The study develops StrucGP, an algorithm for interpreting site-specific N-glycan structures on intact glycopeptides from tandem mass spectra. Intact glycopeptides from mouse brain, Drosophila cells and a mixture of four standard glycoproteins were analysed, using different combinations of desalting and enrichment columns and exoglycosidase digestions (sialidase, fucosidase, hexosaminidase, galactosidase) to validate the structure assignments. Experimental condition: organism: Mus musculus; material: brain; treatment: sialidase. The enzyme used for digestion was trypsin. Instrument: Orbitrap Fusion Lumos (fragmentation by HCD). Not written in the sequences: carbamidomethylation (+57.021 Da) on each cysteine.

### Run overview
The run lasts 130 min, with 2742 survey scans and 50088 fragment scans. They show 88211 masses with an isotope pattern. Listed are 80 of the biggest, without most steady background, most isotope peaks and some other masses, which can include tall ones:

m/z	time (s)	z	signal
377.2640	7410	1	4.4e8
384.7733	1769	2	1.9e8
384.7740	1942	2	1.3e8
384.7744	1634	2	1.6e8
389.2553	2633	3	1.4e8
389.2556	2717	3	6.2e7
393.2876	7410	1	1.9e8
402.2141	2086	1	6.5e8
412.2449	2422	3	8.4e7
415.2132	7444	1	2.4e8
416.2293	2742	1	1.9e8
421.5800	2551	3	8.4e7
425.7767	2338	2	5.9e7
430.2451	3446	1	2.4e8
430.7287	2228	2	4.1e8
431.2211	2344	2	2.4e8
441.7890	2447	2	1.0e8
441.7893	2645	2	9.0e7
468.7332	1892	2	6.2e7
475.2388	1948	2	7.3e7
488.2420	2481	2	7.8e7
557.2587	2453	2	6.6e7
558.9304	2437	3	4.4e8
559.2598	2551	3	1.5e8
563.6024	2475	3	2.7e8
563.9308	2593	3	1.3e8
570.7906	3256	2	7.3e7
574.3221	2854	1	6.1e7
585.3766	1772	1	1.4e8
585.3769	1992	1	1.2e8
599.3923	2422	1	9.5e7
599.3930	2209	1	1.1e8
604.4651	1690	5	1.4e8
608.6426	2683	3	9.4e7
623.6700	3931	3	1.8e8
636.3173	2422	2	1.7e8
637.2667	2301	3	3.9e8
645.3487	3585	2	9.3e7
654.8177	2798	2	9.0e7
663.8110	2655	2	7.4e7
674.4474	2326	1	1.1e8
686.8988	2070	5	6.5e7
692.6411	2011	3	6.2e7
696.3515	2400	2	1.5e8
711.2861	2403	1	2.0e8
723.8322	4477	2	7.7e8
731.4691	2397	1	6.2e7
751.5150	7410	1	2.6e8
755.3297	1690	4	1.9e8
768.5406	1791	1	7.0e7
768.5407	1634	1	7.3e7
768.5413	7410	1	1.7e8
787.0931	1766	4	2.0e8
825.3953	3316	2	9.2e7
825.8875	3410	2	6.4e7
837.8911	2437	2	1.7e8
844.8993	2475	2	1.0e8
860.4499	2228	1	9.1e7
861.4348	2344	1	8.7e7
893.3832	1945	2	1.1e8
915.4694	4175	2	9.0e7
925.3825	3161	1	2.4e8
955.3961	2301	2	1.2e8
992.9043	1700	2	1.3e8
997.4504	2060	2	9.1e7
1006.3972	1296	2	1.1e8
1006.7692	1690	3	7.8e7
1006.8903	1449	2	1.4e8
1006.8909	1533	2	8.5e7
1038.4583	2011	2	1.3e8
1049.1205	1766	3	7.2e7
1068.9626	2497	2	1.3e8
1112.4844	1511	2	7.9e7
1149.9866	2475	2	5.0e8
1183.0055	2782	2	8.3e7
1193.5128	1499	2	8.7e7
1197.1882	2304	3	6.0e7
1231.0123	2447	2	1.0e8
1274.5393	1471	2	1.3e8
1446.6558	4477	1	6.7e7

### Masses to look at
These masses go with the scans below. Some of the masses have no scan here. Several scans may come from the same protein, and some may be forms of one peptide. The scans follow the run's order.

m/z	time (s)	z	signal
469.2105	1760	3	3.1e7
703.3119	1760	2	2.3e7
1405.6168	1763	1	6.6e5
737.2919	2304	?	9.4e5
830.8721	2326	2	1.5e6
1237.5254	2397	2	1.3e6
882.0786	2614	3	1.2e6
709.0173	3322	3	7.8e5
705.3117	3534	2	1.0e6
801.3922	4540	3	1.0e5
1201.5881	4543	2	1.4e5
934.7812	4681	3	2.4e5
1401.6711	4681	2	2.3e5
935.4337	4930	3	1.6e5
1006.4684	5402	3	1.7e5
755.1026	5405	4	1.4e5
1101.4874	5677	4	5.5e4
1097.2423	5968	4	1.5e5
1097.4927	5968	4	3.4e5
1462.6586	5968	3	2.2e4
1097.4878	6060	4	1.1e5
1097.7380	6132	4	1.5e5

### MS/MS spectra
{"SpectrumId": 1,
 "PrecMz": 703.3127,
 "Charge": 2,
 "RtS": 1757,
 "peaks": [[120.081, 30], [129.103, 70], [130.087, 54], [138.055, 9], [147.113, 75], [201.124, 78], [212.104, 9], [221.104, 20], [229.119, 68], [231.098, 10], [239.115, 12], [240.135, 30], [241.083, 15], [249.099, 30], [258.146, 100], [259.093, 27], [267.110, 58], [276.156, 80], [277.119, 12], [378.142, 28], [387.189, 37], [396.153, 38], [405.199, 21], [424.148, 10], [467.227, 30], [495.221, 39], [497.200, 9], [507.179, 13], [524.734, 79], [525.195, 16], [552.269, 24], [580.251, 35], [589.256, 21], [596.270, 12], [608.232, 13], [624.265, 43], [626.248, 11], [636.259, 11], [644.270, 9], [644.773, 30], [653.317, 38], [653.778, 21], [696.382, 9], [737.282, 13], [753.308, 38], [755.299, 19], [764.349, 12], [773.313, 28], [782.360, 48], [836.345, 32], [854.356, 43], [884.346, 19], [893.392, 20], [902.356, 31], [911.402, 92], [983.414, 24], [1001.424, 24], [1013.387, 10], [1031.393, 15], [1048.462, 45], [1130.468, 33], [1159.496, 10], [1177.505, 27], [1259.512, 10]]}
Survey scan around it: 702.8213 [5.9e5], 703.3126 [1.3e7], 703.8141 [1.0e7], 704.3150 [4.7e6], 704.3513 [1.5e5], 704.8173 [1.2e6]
Peptide call: VEEHEETFEEK (prob. 99%)
Explained peaks: 120.081 is F immonium | 129.103 is y1-H2O | 130.087 is y1-NH3 | 147.113 is y1 | 201.124 is a2 | 229.119 is b2 | 231.098 is internal ET | 239.115 is internal EH-CO | 241.083 is internal EE-H2O | 249.099 is internal EH-H2O | 258.146 is y2-H2O | 259.093 is internal EE | 267.110 is internal EH | 276.156 is y2 | 277.119 is internal FE | 378.142 is internal EEH-H2O | 387.189 is y3-H2O | 396.153 is internal EEH | 405.199 is y3 | 467.227 is a4 | 495.221 is b4 | 497.200 is internal HEET | 524.734 is y8++ | 525.195 is internal EEHE | 552.269 is y4 | 580.251 is y9-H2O++ | 589.256 is y9++ | 596.270 is a5 | 624.265 is b5 | 644.773 is y10-H2O++ | 653.317 is y5 | 653.778 is y10++ | 753.308 is b6 | 764.349 is y6-H2O | 782.360 is y6 | 836.345 is b7-H2O | 854.356 is b7 | 893.392 is y7-H2O | 911.402 is y7 | 983.414 is b8-H2O | 1001.424 is b8 | 1048.462 is y8 | 1130.468 is b9 | 1159.496 is y9-H2O | 1177.505 is y9 | 1259.512 is b10

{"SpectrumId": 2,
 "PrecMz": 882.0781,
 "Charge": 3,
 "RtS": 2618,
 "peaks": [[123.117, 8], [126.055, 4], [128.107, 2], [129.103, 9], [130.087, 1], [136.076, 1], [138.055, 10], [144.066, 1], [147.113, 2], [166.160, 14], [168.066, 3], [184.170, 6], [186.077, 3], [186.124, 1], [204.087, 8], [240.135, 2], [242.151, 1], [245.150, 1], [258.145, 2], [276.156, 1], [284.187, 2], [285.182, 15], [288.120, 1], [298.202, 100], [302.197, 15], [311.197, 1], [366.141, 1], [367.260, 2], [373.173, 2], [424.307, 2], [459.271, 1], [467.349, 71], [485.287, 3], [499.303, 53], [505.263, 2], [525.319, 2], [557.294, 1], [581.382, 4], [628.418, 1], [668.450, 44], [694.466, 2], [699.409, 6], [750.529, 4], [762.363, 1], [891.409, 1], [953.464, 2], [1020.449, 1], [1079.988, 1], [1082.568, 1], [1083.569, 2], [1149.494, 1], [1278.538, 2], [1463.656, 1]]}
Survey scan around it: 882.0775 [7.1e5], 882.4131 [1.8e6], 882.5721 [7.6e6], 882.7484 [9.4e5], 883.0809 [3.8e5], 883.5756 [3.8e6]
Peptide call: KEDIAIN[-17.0265]GEVEGKEEEEQETQEK (prob. 35%); alternatively none of these (prob. 65%)
Explained peaks: 129.103 is y1-H2O | 130.087 is y1-NH3 | 147.113 is y1 | 240.135 is b2-H2O | 258.145 is b2 | 276.156 is y2 | 373.173 is b3 | 505.263 is y4 | 557.294 is b5 | 762.363 is y6 | 891.409 is y7 | 953.464 is b9 | 1020.449 is y8 | 1079.988 is y19++ | 1149.494 is y9 | 1278.538 is y10 | 1463.656 is y12

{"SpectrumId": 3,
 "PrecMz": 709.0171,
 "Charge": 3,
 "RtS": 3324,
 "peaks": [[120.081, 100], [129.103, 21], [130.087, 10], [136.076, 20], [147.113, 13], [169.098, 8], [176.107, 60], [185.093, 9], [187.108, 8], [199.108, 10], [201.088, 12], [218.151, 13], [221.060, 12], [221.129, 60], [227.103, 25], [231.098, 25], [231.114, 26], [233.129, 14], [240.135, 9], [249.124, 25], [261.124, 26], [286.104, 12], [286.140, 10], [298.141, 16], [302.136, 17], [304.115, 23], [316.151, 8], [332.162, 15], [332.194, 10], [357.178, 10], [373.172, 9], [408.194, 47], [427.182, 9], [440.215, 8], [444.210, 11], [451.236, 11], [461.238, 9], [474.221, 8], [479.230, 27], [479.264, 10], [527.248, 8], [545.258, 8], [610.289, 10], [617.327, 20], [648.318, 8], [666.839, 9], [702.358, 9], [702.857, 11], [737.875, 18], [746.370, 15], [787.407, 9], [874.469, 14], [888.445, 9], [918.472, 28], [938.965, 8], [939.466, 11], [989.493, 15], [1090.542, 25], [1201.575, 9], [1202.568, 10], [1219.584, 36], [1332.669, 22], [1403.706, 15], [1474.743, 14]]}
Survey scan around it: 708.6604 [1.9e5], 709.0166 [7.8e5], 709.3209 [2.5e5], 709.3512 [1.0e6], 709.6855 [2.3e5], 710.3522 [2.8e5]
Peptide call: FTTSDVAAIETDKEGVQ[+0.9840]NAK (prob. 70%); alternatively FTTSDVAAIETDKEGVQN[+0.9840]AK (prob. 30%)
The fragments leave the site open.
Explained peaks, assuming the first: 120.081 is F immonium | 129.103 is y1-H2O | 130.087 is y1-NH3 | 147.113 is y1 | 218.151 is y2 | 221.129 is a2 | 231.098 is internal ET | 231.114 is b2-H2O | 249.124 is b2 | 286.104 is internal TSD-H2O | 286.140 is internal DVA | 302.136 is internal SDV | 304.115 is internal TSD | 332.162 is b3-H2O | 332.194 is y3 | 357.178 is internal DVAA | 373.172 is internal DKE | 444.210 is y4-NH3 | 461.238 is y4 | 474.221 is internal ETDK | 617.327 is y6 | 666.839 is y12++ | 702.358 is y13++ | 702.857 is y13++ 13C | 737.875 is y14++ | 746.370 is y7 | 787.407 is y15++ | 874.469 is y8 | 888.445 is y17++ | 938.965 is y18++ | 939.466 is y18++ 13C | 989.493 is y9 | 1090.542 is y10 | 1201.575 is y11-H2O | 1202.568 is y11-NH3 | 1219.584 is y11 | 1332.669 is y12 | 1403.706 is y13 | 1474.743 is y14

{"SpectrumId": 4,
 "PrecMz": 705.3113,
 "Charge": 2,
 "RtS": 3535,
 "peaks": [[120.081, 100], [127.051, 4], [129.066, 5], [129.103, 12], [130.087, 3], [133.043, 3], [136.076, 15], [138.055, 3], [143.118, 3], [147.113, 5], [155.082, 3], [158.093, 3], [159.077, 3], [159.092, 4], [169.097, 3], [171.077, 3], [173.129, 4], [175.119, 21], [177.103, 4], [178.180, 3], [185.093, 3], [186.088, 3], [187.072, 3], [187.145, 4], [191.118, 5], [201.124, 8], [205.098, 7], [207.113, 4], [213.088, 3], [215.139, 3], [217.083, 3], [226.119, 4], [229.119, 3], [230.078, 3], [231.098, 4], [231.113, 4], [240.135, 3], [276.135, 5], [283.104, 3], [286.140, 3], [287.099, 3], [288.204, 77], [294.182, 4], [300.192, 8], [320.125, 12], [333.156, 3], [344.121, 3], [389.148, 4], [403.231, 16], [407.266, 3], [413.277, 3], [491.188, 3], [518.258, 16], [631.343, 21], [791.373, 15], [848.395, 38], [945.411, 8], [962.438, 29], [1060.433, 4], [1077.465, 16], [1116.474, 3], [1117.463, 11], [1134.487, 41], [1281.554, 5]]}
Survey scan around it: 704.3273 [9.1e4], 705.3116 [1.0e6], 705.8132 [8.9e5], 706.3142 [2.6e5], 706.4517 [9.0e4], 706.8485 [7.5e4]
Peptide call: GAFGDNGCLDDIR (prob. 99%)
Explained peaks: 120.081 is F immonium | 129.066 is b2 | 133.043 is C(cam) immonium | 158.093 is y1-NH3 | 175.119 is y1 | 177.103 is internal FG-CO | 201.124 is internal LD-CO | 205.098 is internal FG | 229.119 is internal LD | 230.078 is internal DN | 276.135 is b3 | 287.099 is internal GDN | 288.204 is y2 | 320.125 is internal FGD | 333.156 is b4 | 344.121 is internal GDNG | 389.148 is internal CLD | 403.231 is y3 | 518.258 is y4 | 631.343 is y5 | 791.373 is y6 | 848.395 is y7 | 945.411 is y8-NH3 | 962.438 is y8 | 1060.433 is y9-NH3 | 1077.465 is y9 | 1116.474 is y10-H2O | 1117.463 is y10-NH3 | 1134.487 is y10 | 1281.554 is y11

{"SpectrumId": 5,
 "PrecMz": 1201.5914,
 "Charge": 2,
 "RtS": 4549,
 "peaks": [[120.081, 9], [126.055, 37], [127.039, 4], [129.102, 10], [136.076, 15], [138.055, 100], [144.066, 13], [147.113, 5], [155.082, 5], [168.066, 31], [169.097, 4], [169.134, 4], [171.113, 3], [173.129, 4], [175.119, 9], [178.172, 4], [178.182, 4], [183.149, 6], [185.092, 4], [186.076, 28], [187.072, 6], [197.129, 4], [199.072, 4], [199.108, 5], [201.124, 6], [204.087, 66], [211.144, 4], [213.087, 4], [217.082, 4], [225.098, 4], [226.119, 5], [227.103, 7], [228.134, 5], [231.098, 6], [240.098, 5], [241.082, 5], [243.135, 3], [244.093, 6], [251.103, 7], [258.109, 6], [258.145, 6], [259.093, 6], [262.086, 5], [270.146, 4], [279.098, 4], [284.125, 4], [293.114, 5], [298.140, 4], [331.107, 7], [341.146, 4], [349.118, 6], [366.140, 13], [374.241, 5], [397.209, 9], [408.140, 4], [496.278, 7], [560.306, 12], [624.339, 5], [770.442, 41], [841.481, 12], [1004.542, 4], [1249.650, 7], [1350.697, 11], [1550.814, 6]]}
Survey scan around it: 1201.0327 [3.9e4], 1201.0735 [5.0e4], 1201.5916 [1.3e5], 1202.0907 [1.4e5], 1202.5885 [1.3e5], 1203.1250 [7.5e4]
Peptide call: TCSLNEFSITGSTYAPIGEVQK (prob. 99%)
Explained peaks: 120.081 is F immonium | 129.102 is y1-H2O | 136.076 is Y immonium | 147.113 is y1 | 258.145 is y2-NH3 | 262.086 is b2 | 331.107 is b3-H2O | 349.118 is b3 | 374.241 is y3 | 397.209 is internal PIGE | 496.278 is internal PIGEV | 560.306 is y5 | 624.339 is internal PIGEVQ | 770.442 is y7 | 841.481 is y8 | 1004.542 is y9 | 1249.650 is y12 | 1350.697 is y13 | 1550.814 is y15

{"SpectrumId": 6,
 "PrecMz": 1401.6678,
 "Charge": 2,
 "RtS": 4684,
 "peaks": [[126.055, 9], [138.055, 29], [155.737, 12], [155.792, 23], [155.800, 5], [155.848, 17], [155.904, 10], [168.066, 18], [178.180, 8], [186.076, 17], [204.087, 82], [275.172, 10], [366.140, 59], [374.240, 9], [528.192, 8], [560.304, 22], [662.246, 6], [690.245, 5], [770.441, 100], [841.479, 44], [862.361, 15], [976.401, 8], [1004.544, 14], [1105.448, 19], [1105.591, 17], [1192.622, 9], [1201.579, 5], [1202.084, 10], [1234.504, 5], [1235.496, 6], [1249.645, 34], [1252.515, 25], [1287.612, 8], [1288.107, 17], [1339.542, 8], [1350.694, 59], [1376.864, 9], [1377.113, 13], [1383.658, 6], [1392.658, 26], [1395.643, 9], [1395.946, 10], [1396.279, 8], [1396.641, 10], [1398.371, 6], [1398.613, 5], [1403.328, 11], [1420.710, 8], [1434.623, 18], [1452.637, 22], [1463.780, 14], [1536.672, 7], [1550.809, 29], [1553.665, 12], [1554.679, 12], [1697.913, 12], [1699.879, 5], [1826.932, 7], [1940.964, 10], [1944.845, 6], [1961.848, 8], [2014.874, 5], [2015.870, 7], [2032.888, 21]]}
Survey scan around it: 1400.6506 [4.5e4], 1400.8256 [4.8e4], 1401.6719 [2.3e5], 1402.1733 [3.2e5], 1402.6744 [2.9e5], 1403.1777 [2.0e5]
Compared with scan 5, this peptide measures about 400.15 Da heavier. Recurring here: that scan's y3, y5, y7, y8, y9, y12, y13 and y15. Shifted by that mass: that scan's b2 to 662.246 (b6 here).
Peptide call: VEGDTCSLNEFSITGSTYAPIGEVQK (prob. 99%)
Explained peaks: 275.172 is y2 | 374.240 is y3 | 560.304 is y5 | 662.246 is b6 | 770.441 is y7 | 841.479 is y8 | 862.361 is b8 | 976.401 is b9 | 1004.544 is y9 | 1105.448 is b10 | 1105.591 is y10 | 1192.622 is y11 | 1201.579 is y22++ | 1202.084 is y22++ 13C | 1234.504 is b11-H2O | 1235.496 is b11-NH3 | 1249.645 is y12 | 1252.515 is b11 | 1287.612 is y24++ | 1288.107 is y24++ 13C | 1339.542 is b12 | 1350.694 is y13 | 1392.658 is p-H2O++ | 1434.623 is b13-H2O | 1452.637 is b13 | 1463.780 is y14 | 1550.809 is y15 | 1826.932 is y17 | 1940.964 is y18 | 1961.848 is b18 | 2014.874 is b19-H2O | 2015.870 is b19-NH3 | 2032.888 is b19

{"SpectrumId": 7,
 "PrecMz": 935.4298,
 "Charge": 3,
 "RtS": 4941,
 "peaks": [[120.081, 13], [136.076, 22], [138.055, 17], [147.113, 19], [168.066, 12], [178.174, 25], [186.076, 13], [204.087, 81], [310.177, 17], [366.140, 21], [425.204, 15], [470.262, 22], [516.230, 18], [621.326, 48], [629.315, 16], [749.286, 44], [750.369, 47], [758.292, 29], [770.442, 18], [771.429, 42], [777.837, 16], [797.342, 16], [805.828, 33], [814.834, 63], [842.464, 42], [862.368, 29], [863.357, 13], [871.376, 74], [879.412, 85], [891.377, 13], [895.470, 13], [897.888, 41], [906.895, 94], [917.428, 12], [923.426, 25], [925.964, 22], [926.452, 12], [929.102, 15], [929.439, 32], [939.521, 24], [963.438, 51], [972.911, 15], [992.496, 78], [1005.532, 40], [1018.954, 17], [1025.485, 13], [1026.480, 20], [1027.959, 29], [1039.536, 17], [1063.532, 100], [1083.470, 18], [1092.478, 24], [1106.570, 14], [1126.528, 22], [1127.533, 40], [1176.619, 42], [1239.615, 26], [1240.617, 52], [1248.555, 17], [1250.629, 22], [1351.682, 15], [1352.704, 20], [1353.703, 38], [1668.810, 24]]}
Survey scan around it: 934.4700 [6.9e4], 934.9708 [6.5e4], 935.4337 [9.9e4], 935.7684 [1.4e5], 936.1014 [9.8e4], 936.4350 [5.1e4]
Peptide call: VEGDTCSLN[+0.9840]EFSITGSTYAPIGEVQ[+0.9840]K (prob. 75%); alternatively VEGDTCSLNEFSITGSTYAPIGEVQ[+0.9840]K at M+1 (prob. 5%); alternatively none of these (prob. 20%)
Deamidation and a 13C precursor both add about 1 Da.
Explained peaks, assuming the first: 120.081 is F immonium | 136.076 is Y immonium | 147.113 is y1 | 749.286 is b7 | 771.429 is y7 | 842.464 is y8 | 862.368 is b8 | 929.439 is p-H2O+++ | 1005.532 is y9 | 1063.532 is y20-NH3++ | 1106.570 is y10 | 1250.629 is y12 | 1351.682 is y13

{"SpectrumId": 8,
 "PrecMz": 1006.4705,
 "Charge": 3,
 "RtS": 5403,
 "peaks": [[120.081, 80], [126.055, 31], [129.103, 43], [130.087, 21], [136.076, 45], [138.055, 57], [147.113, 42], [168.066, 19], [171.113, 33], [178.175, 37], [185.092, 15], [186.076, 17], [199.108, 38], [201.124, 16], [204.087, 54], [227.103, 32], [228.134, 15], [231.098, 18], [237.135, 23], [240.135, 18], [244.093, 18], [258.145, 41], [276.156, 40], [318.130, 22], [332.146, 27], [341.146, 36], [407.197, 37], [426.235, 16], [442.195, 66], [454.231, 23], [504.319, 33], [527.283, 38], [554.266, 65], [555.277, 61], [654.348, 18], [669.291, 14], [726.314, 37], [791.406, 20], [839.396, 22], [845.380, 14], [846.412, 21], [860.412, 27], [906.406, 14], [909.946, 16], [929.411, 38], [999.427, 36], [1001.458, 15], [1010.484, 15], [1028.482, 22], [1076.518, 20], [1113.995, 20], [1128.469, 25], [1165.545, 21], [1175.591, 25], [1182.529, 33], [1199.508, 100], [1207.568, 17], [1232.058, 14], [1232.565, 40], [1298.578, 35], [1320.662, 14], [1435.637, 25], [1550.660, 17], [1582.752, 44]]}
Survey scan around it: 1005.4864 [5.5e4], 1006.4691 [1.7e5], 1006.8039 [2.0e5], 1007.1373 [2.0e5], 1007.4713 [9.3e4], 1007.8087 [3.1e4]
Peptide call: TPENIVHGSGSQLFDHVAECLGDFMEK (prob. 99%)
Explained peaks: 120.081 is F immonium | 129.103 is y1-H2O | 130.087 is y1-NH3 | 147.113 is y1 | 171.113 is a2 | 199.108 is b2 | 227.103 is internal PE | 228.134 is internal NI | 237.135 is internal VH | 244.093 is internal EN | 258.145 is y2-H2O | 276.156 is y2 | 341.146 is internal PEN | 407.197 is y3 | 442.195 is b4 | 454.231 is internal PENI | 527.283 is a5 | 554.266 is y4 | 555.277 is b5 | 654.348 is b6 | 669.291 is y5 | 726.314 is y6 | 791.406 is b7 | 839.396 is y7 | 860.412 is b16++ | 909.946 is b17++ | 999.427 is y8 | 1113.995 is y20++ | 1128.469 is y9 | 1182.529 is y21++ | 1199.508 is y10 | 1207.568 is b12 | 1232.058 is y22++ | 1232.565 is b23++ | 1298.578 is y11 | 1320.662 is b13 | 1435.637 is y12 | 1550.660 is y13 | 1582.752 is b15

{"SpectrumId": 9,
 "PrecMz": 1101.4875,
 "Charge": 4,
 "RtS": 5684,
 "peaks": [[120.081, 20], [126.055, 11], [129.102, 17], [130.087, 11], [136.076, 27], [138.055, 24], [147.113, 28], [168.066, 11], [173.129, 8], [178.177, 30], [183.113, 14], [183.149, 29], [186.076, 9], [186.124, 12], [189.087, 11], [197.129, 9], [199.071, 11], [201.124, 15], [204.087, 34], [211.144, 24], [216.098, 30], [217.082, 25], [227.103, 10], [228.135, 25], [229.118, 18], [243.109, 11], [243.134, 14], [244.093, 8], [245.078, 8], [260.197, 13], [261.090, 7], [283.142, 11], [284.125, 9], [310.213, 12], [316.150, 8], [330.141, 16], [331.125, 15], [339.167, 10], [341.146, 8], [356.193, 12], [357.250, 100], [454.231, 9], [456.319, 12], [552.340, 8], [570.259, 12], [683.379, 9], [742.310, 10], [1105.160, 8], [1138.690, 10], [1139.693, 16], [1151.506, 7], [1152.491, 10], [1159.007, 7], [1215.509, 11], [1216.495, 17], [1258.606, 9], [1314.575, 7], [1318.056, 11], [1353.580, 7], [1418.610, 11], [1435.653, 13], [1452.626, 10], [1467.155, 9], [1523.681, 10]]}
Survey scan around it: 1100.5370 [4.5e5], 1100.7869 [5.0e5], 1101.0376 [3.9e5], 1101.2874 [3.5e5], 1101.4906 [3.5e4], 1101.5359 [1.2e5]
Peptide call: SQNVSMESEVYDTPENIVHGSGSQ[+0.9840]LFDHVAECLGDFM[+15.9949]EK (prob. 35%); alternatively SQNVSMESEVYDTPEN[+0.9840]IVHGSGSQLFDHVAECLGDFM[+15.9949]EK (prob. 30%); alternatively SQNVSMESEVYDTPENIVHGSGSQLFDHVAECLGDFM[+15.9949]EK at M+1 (prob. 5%); alternatively none of these (prob. 30%)
Explained peaks, assuming the first: 120.081 is F immonium | 129.102 is y1-H2O | 130.087 is y1-NH3 | 136.076 is Y immonium | 147.113 is y1 | 199.071 is b2-NH3 | 216.098 is b2 | 316.150 is internal SEV | 330.141 is b3 | 341.146 is internal PEN | 454.231 is internal PENI | 570.259 is y4 | 742.310 is y6 | 1151.506 is y10-CH4SO | 1215.509 is y10 | 1314.575 is y11 | 1467.155 is y26++

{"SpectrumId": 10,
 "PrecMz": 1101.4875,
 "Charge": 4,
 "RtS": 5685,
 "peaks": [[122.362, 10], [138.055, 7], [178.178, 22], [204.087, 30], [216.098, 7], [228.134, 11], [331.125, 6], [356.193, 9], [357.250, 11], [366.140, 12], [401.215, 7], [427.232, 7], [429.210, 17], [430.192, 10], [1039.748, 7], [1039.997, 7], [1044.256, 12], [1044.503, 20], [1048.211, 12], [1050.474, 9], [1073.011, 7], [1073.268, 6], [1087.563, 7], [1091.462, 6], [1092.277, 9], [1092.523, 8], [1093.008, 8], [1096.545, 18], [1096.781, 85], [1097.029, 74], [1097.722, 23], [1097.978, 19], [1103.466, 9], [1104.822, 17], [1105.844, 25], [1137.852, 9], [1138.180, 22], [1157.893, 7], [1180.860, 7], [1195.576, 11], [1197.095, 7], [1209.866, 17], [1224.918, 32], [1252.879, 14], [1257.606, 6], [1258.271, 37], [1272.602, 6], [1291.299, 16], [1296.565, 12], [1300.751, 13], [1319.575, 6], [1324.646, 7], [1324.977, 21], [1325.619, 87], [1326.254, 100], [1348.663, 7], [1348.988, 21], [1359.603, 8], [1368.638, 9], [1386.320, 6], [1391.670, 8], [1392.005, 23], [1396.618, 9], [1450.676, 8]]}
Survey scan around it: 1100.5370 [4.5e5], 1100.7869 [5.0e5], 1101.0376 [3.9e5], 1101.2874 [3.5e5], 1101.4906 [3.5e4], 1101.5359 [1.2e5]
Peptide call: no confident match

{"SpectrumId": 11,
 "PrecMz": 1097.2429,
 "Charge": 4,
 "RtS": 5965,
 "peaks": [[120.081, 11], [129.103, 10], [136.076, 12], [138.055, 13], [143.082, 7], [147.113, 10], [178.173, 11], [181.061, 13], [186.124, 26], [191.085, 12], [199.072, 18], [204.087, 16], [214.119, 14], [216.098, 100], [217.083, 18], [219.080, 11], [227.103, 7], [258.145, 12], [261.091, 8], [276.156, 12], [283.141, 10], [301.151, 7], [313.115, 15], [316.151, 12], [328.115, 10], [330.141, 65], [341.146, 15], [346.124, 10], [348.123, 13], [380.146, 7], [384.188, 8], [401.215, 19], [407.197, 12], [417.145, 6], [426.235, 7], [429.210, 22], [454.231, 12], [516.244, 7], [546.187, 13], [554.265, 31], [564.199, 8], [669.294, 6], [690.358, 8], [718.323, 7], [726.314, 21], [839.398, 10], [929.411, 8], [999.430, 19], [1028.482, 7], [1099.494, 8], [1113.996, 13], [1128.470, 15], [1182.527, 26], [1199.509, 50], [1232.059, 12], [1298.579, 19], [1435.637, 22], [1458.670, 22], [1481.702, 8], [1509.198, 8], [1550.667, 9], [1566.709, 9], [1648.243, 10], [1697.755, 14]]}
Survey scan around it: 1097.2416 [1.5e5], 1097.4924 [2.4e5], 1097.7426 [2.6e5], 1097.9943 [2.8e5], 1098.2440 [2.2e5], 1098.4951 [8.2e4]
Compared with scan 8, the neutral mass is about 1368.55 Da heavier. Recurring here: that scan's y9, y10, y11, y12, y13, y20++, y21++ and y22++.
Peptide call: SQNVSMESEVYDTPENIVHGSGSQLFDHVAECLGDFMEK (prob. 99%)
Explained peaks: 120.081 is F immonium | 129.103 is y1-H2O | 136.076 is Y immonium | 147.113 is y1 | 186.124 is internal NV-CO | 191.085 is internal SM-CO | 199.072 is b2-NH3 | 214.119 is internal NV | 216.098 is b2 | 217.083 is internal ES | 219.080 is internal SM | 227.103 is internal PE | 258.145 is y2-H2O | 261.091 is internal ME | 276.156 is y2 | 283.141 is internal NVS-H2O | 301.151 is internal NVS | 313.115 is b3-NH3 | 316.151 is internal SEV | 328.115 is internal ESE-H2O | 330.141 is b3 | 341.146 is internal PEN | 346.124 is internal ESE | 348.123 is internal SME | 380.146 is internal YDT | 401.215 is a4 | 407.197 is y3 | 429.210 is b4 | 454.231 is internal PENI | 516.244 is b5 | 554.265 is y4 | 669.294 is y5 | 690.358 is internal PENIVH | 718.323 is y12++ | 726.314 is y6 | 839.398 is y7 | 999.430 is y8 | 1113.996 is y20++ | 1128.470 is y9 | 1182.527 is y21++ | 1199.509 is y10 | 1232.059 is y22++ | 1298.579 is y11 | 1435.637 is y12 | 1458.670 is y26++ | 1509.198 is y27++ | 1550.667 is y13 | 1566.709 is y28++ | 1648.243 is y29++

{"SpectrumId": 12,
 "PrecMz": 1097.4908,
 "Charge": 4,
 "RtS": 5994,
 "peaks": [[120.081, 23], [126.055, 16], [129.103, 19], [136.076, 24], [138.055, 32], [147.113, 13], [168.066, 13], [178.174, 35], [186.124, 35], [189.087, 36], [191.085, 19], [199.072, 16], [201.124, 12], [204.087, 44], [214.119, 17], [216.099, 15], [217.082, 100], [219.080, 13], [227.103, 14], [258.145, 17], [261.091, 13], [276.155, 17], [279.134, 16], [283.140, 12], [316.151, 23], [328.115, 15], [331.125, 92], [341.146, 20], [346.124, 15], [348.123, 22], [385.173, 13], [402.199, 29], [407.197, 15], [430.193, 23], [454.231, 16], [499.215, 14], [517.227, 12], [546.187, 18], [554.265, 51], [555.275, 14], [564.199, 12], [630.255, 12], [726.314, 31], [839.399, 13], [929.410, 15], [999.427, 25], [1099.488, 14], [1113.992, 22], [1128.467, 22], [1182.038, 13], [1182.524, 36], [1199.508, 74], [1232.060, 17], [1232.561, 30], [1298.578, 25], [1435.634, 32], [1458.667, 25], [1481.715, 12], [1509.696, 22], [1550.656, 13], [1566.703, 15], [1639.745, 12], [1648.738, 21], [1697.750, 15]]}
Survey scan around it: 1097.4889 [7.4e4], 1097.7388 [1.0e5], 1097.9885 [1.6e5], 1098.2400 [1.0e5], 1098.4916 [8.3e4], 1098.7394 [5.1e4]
Relative to scan 11, the neutral mass is about 0.99 Da heavier. Recurring here: that scan's y11, y12, y13, y20++, y21++, y22++, y26++ and y28++. Shifted by that mass: scan 11's b3 to 331.125, b4 to 430.193, b5 to 517.227.
Peptide call: SQN[+0.9840]VSMESEVYDTPENIVHGSGSQLFDHVAECLGDFMEK (prob. 55%); alternatively SQ[+0.9840]NVSMESEVYDTPENIVHGSGSQLFDHVAECLGDFMEK (prob. 40%)
The fragments leave the site open.
Explained peaks, assuming the first: 120.081 is F immonium | 129.103 is y1-H2O | 136.076 is Y immonium | 147.113 is y1 | 189.087 is internal ES-CO | 191.085 is internal SM-CO | 199.072 is b2-NH3 | 216.099 is b2 | 217.082 is internal ES | 219.080 is internal SM | 227.103 is internal PE | 258.145 is y2-H2O | 261.091 is internal ME | 276.155 is y2 | 316.151 is internal SEV | 328.115 is internal ESE-H2O | 331.125 is b3 | 341.146 is internal PEN | 346.124 is internal ESE | 348.123 is internal SME | 402.199 is a4 | 407.197 is y3 | 430.193 is b4 | 454.231 is internal PENI | 499.215 is b5-H2O | 517.227 is b5 | 554.265 is y4 | 630.255 is b6-H2O | 726.314 is y6 | 839.399 is y7 | 999.427 is y8 | 1113.992 is y20++ | 1128.467 is y9 | 1182.524 is y21++ | 1199.508 is y10 | 1232.060 is y22++ | 1232.561 is y22++ 13C | 1298.578 is y11 | 1435.634 is y12 | 1458.667 is y26++ | 1550.656 is y13 | 1566.703 is y28++

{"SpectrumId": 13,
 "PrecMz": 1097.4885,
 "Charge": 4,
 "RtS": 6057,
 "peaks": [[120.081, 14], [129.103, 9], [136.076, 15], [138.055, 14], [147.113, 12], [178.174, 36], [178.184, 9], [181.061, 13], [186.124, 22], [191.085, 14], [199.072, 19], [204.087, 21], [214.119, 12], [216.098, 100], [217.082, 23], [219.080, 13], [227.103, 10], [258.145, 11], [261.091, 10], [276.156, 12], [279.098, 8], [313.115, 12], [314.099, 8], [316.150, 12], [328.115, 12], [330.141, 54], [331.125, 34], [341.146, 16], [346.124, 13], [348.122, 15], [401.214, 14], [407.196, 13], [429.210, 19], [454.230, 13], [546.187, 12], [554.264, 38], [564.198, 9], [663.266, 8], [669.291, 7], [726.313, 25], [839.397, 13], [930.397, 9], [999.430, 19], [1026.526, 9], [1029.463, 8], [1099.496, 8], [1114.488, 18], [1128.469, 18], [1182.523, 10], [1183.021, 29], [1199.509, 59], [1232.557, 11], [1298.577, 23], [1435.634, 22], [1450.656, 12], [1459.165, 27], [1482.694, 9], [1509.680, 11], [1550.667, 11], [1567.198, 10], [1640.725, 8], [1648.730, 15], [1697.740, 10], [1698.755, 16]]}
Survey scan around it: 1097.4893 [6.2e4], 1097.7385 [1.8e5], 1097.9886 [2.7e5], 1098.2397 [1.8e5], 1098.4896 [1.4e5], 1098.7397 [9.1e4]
Compared with scan 11, this peptide measures about 0.98 Da heavier. Recurring here: scan 11's y6, y7, y8, y9, y10, y11, y12 and y13. Shifted by that mass, divided by the ion's charge: that scan's y20++ to 1114.488, y21++ to 1183.021, y22++ to 1232.557, y26++ to 1459.165, y27++ to 1509.680.
Peptide call: SQNVSMESEVYDTPENIVHGSGSQ[+0.9840]LFDHVAECLGDFMEK (prob. 85%); alternatively none of these (prob. 15%)
Explained peaks: 120.081 is F immonium | 129.103 is y1-H2O | 136.076 is Y immonium | 147.113 is y1 | 186.124 is internal NV-CO | 191.085 is internal SM-CO | 199.072 is b2-NH3 | 214.119 is internal NV | 216.098 is b2 | 217.082 is internal ES | 219.080 is internal SM | 227.103 is internal PE | 258.145 is y2-H2O | 261.091 is internal ME | 276.156 is y2 | 279.098 is internal YD | 313.115 is b3-NH3 | 316.150 is internal SEV | 328.115 is internal ESE-H2O | 330.141 is b3 | 341.146 is internal PEN | 346.124 is internal ESE | 348.122 is internal SME | 401.214 is a4 | 407.196 is y3 | 429.210 is b4 | 454.230 is internal PENI | 554.264 is y4 | 669.291 is y5 | 726.313 is y6 | 839.397 is y7 | 999.430 is y8 | 1099.496 is y29+++ | 1114.488 is y20++ | 1128.469 is y9 | 1183.021 is y21++ | 1199.509 is y10 | 1232.557 is y22++ | 1298.577 is y11 | 1435.634 is y12 | 1450.656 is y26-NH3++ | 1459.165 is y26++ | 1509.680 is y27++ | 1550.667 is y13 | 1567.198 is y28++ | 1648.730 is y29++ | 1697.740 is y14 | 1698.755 is y14 13C

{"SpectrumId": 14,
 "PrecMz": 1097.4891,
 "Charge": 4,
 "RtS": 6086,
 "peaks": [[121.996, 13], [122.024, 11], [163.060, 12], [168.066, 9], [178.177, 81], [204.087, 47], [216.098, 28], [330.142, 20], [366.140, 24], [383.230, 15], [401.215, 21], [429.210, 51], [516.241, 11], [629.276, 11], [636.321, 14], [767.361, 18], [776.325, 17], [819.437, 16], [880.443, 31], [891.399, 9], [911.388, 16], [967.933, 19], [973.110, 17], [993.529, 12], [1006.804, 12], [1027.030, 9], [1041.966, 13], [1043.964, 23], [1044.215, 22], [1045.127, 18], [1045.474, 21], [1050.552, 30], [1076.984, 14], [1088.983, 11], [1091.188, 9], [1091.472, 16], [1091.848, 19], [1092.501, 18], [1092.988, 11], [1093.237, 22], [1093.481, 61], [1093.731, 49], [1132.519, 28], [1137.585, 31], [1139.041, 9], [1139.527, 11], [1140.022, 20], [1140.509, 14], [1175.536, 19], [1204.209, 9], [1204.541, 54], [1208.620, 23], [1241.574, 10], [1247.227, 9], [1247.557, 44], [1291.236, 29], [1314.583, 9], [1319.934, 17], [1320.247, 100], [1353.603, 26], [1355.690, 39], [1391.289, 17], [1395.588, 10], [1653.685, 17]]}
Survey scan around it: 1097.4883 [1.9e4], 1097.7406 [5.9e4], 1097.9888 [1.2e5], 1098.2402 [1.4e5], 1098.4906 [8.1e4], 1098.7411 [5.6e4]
Peptide call: SQNVSMESEVYDTPEN[+0.9840]IVHGSGSQLFDHVAECLGDFMEK (prob. 45%); alternatively SQNVSMESEVYDTPENIVHGSGSQLFDHVAECLGDFMEK at M+1 (prob. 20%); alternatively SQNVSMESEVYDTPENIVHGSGSQ[+0.9840]LFDHVAECLGDFMEK (prob. 5%); alternatively none of these (prob. 30%)
Explained peaks, assuming the first: 216.098 is b2 | 330.142 is b3 | 401.215 is a4 | 429.210 is b4 | 516.241 is b5 | 629.276 is b6-H2O | 776.325 is b7 | 973.110 is y26+++ | 1006.804 is y27+++ | 1041.966 is y18++ | 1045.127 is y28+++ | 1076.984 is y19-NH3++ | 1091.472 is b10 | 1092.988 is p-H2O++++ | 1093.237 is p-NH3++++ | 1093.481 is p-NH3++++ 13C | 1093.731 is p-NH3++++ 13C2 | 1132.519 is y30+++ | 1175.536 is y31+++ | 1204.541 is y32+++ | 1247.557 is y33+++ | 1291.236 is y34+++ | 1320.247 is y35+++ | 1391.289 is y37+++

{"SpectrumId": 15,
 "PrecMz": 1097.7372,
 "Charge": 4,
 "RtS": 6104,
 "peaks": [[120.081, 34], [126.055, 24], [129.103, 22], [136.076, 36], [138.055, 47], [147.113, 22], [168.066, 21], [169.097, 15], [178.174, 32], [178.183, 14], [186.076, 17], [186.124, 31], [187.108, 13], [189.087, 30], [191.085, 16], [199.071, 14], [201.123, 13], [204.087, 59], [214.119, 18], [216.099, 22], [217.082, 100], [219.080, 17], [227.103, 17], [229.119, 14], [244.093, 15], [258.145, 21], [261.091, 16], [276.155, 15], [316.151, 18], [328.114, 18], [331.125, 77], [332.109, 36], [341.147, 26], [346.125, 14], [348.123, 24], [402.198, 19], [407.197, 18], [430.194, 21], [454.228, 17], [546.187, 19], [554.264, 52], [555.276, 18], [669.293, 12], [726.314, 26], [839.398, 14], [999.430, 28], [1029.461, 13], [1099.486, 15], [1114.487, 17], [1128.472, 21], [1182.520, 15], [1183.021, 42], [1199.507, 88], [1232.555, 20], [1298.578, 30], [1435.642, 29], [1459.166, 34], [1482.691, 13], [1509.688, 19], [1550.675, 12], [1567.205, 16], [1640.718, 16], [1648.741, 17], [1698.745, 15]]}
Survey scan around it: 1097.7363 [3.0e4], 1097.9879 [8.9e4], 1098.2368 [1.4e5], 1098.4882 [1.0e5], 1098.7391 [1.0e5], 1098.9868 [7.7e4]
Relative to scan 13, the neutral mass is about 0.99 Da heavier. Shared peaks include that scan's y20++, y21++, y22++, y26++, y27++, y28++, y29++ and y29+++. Shifted by that mass: that scan's b4 to 430.194.
Peptide call: SQN[+0.9840]VSMESEVYDTPENIVHGSGSQ[+0.9840]LFDHVAECLGDFMEK (prob. 55%); alternatively SQ[+0.9840]NVSMESEVYDTPENIVHGSGSQ[+0.9840]LFDHVAECLGDFMEK (prob. 40%)
The fragments leave the site open.
Explained peaks, assuming the first: 120.081 is F immonium | 129.103 is y1-H2O | 136.076 is Y immonium | 147.113 is y1 | 169.097 is internal VS-H2O | 187.108 is internal VS | 189.087 is internal ES-CO | 191.085 is internal SM-CO | 199.071 is b2-NH3 | 201.123 is internal EV-CO | 216.099 is b2 | 217.082 is internal ES | 219.080 is internal SM | 227.103 is internal PE | 229.119 is internal EV | 244.093 is internal QN[+0.9840] | 258.145 is y2-H2O | 261.091 is internal ME | 276.155 is y2 | 316.151 is internal SEV | 328.114 is internal ESE-H2O | 331.125 is b3 | 341.147 is internal PEN | 346.125 is internal ESE | 348.123 is internal SME | 402.198 is a4 | 407.197 is y3 | 430.194 is b4 | 454.228 is internal PENI | 554.264 is y4 | 669.293 is y5 | 726.314 is y6 | 839.398 is y7 | 999.430 is y8 | 1099.486 is y29+++ | 1114.487 is y20++ | 1128.472 is y9 | 1183.021 is y21++ | 1199.507 is y10 | 1232.555 is y22++ | 1298.578 is y11 | 1435.642 is y12 | 1459.166 is y26++ | 1509.688 is y27++ | 1550.675 is y13 | 1567.205 is y28++ | 1648.741 is y29++

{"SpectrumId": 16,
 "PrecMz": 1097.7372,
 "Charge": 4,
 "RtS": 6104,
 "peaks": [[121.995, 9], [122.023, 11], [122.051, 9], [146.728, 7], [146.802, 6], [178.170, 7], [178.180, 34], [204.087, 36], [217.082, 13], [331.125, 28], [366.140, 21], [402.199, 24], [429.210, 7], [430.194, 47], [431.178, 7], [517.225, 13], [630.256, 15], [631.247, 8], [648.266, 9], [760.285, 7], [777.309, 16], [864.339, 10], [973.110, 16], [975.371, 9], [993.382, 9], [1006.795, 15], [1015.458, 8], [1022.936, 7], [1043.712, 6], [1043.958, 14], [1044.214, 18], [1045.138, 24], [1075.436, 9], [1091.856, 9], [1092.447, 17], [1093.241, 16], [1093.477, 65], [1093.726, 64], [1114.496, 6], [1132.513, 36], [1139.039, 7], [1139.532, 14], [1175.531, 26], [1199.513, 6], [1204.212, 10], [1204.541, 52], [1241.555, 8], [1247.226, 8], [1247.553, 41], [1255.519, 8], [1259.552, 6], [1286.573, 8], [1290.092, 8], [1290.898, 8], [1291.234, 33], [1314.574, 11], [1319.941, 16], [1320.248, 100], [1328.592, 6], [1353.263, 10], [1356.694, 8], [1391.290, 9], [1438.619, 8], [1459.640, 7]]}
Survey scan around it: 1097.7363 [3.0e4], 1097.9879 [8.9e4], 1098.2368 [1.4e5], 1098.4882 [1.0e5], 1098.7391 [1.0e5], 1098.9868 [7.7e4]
Peptide call: SQ[+0.9840]NVSMESEVYDTPENIVHGSGSQLFDHVAECLGDFMEK at M+1 (prob. 45%); alternatively SQ[+0.9840]NVSMESEVYDTPENIVHGSGSQ[+0.9840]LFDHVAECLGDFMEK (prob. 35%); alternatively SQ[+0.9840]NVSMESEVYDTPEN[+0.9840]IVHGSGSQLFDHVAECLGDFMEK (prob. 10%)
Explained peaks, assuming the first: 217.082 is b2 | 331.125 is b3 | 402.199 is a4 | 430.194 is b4 | 517.225 is b5 | 630.256 is b6-H2O | 631.247 is b6-NH3 | 648.266 is b6 | 760.285 is b7-NH3 | 777.309 is b7 | 864.339 is b8 | 975.371 is b9-H2O | 993.382 is b9 | 1075.436 is b10-NH3 | 1092.447 is b10 | 1093.241 is p-NH3++++ | 1199.513 is y10 | 1204.212 is y32+++ | 1204.541 is y32+++ 13C | 1247.226 is y33+++ | 1247.553 is y33+++ 13C | 1255.519 is b11 | 1290.898 is y34+++ | 1291.234 is y34+++ 13C

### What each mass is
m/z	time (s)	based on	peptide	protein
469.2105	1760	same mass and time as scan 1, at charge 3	VEEHEETFEEK	Nefm
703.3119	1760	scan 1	VEEHEETFEEK	Nefm
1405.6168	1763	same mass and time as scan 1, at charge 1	VEEHEETFEEK	Nefm
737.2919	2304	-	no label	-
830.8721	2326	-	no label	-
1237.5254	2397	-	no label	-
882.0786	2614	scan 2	KEDIAIN[-17.0265]GEVEGKEEEEQETQEK (only a guess)	Nefm, if the peptide is right
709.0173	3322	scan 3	FTTSDVAAIETDKEGVQ[+0.9840]NAK (site uncertain)	Hk1
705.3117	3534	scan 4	GAFGDNGCLDDIR	Hk1 (or a close relative)
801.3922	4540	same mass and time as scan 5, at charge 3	TCSLNEFSITGSTYAPIGEVQK	Atp2a2
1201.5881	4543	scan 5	TCSLNEFSITGSTYAPIGEVQK	Atp2a2
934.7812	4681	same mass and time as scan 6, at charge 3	VEGDTCSLNEFSITGSTYAPIGEVQK	Atp2a2
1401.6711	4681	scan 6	VEGDTCSLNEFSITGSTYAPIGEVQK	Atp2a2
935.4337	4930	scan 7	VEGDTCSLN[+0.9840]EFSITGSTYAPIGEVQ[+0.9840]K (uncertain)	Atp2a2, if the peptide is right
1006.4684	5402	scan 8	TPENIVHGSGSQLFDHVAECLGDFMEK	Hk1
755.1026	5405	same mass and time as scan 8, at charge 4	TPENIVHGSGSQLFDHVAECLGDFMEK	Hk1
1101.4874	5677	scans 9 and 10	SQNVSMESEVYDTPENIVHGSGSQ[+0.9840]LFDHVAECLGDFM[+15.9949]EK (only a guess)	Hk1, if the peptide is right
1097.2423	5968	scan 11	SQNVSMESEVYDTPENIVHGSGSQLFDHVAECLGDFMEK	Hk1
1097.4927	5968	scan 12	SQN[+0.9840]VSMESEVYDTPENIVHGSGSQLFDHVAECLGDFMEK (site uncertain)	Hk1
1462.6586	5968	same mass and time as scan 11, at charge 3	SQNVSMESEVYDTPENIVHGSGSQLFDHVAECLGDFMEK	Hk1
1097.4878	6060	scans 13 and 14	SQNVSMESEVYDTPENIVHGSGSQ[+0.9840]LFDHVAECLGDFMEK	Hk1
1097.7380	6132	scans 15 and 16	SQN[+0.9840]VSMESEVYDTPENIVHGSGSQ[+0.9840]LFDHVAECLGDFMEK (site uncertain)	Hk1

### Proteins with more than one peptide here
- Scans 3, 4, 8, 11, 12, 13, 15 and 16: 4 peptides of Hexokinase-1 (Hk1, P17710). These scans cover residues 158-196, 390-409 and 766-778 of its 974 residues. 1 of the peptides could also come from a close relative. Scans 9 and 14 may belong here too.
- Scans 5 and 6: 2 peptides of Sarcoplasmic/endoplasmic reticulum calcium ATPase 2 (Atp2a2, O55143). These scans cover residues 372-397 of its 1044 residues. Scan 7 may belong here too.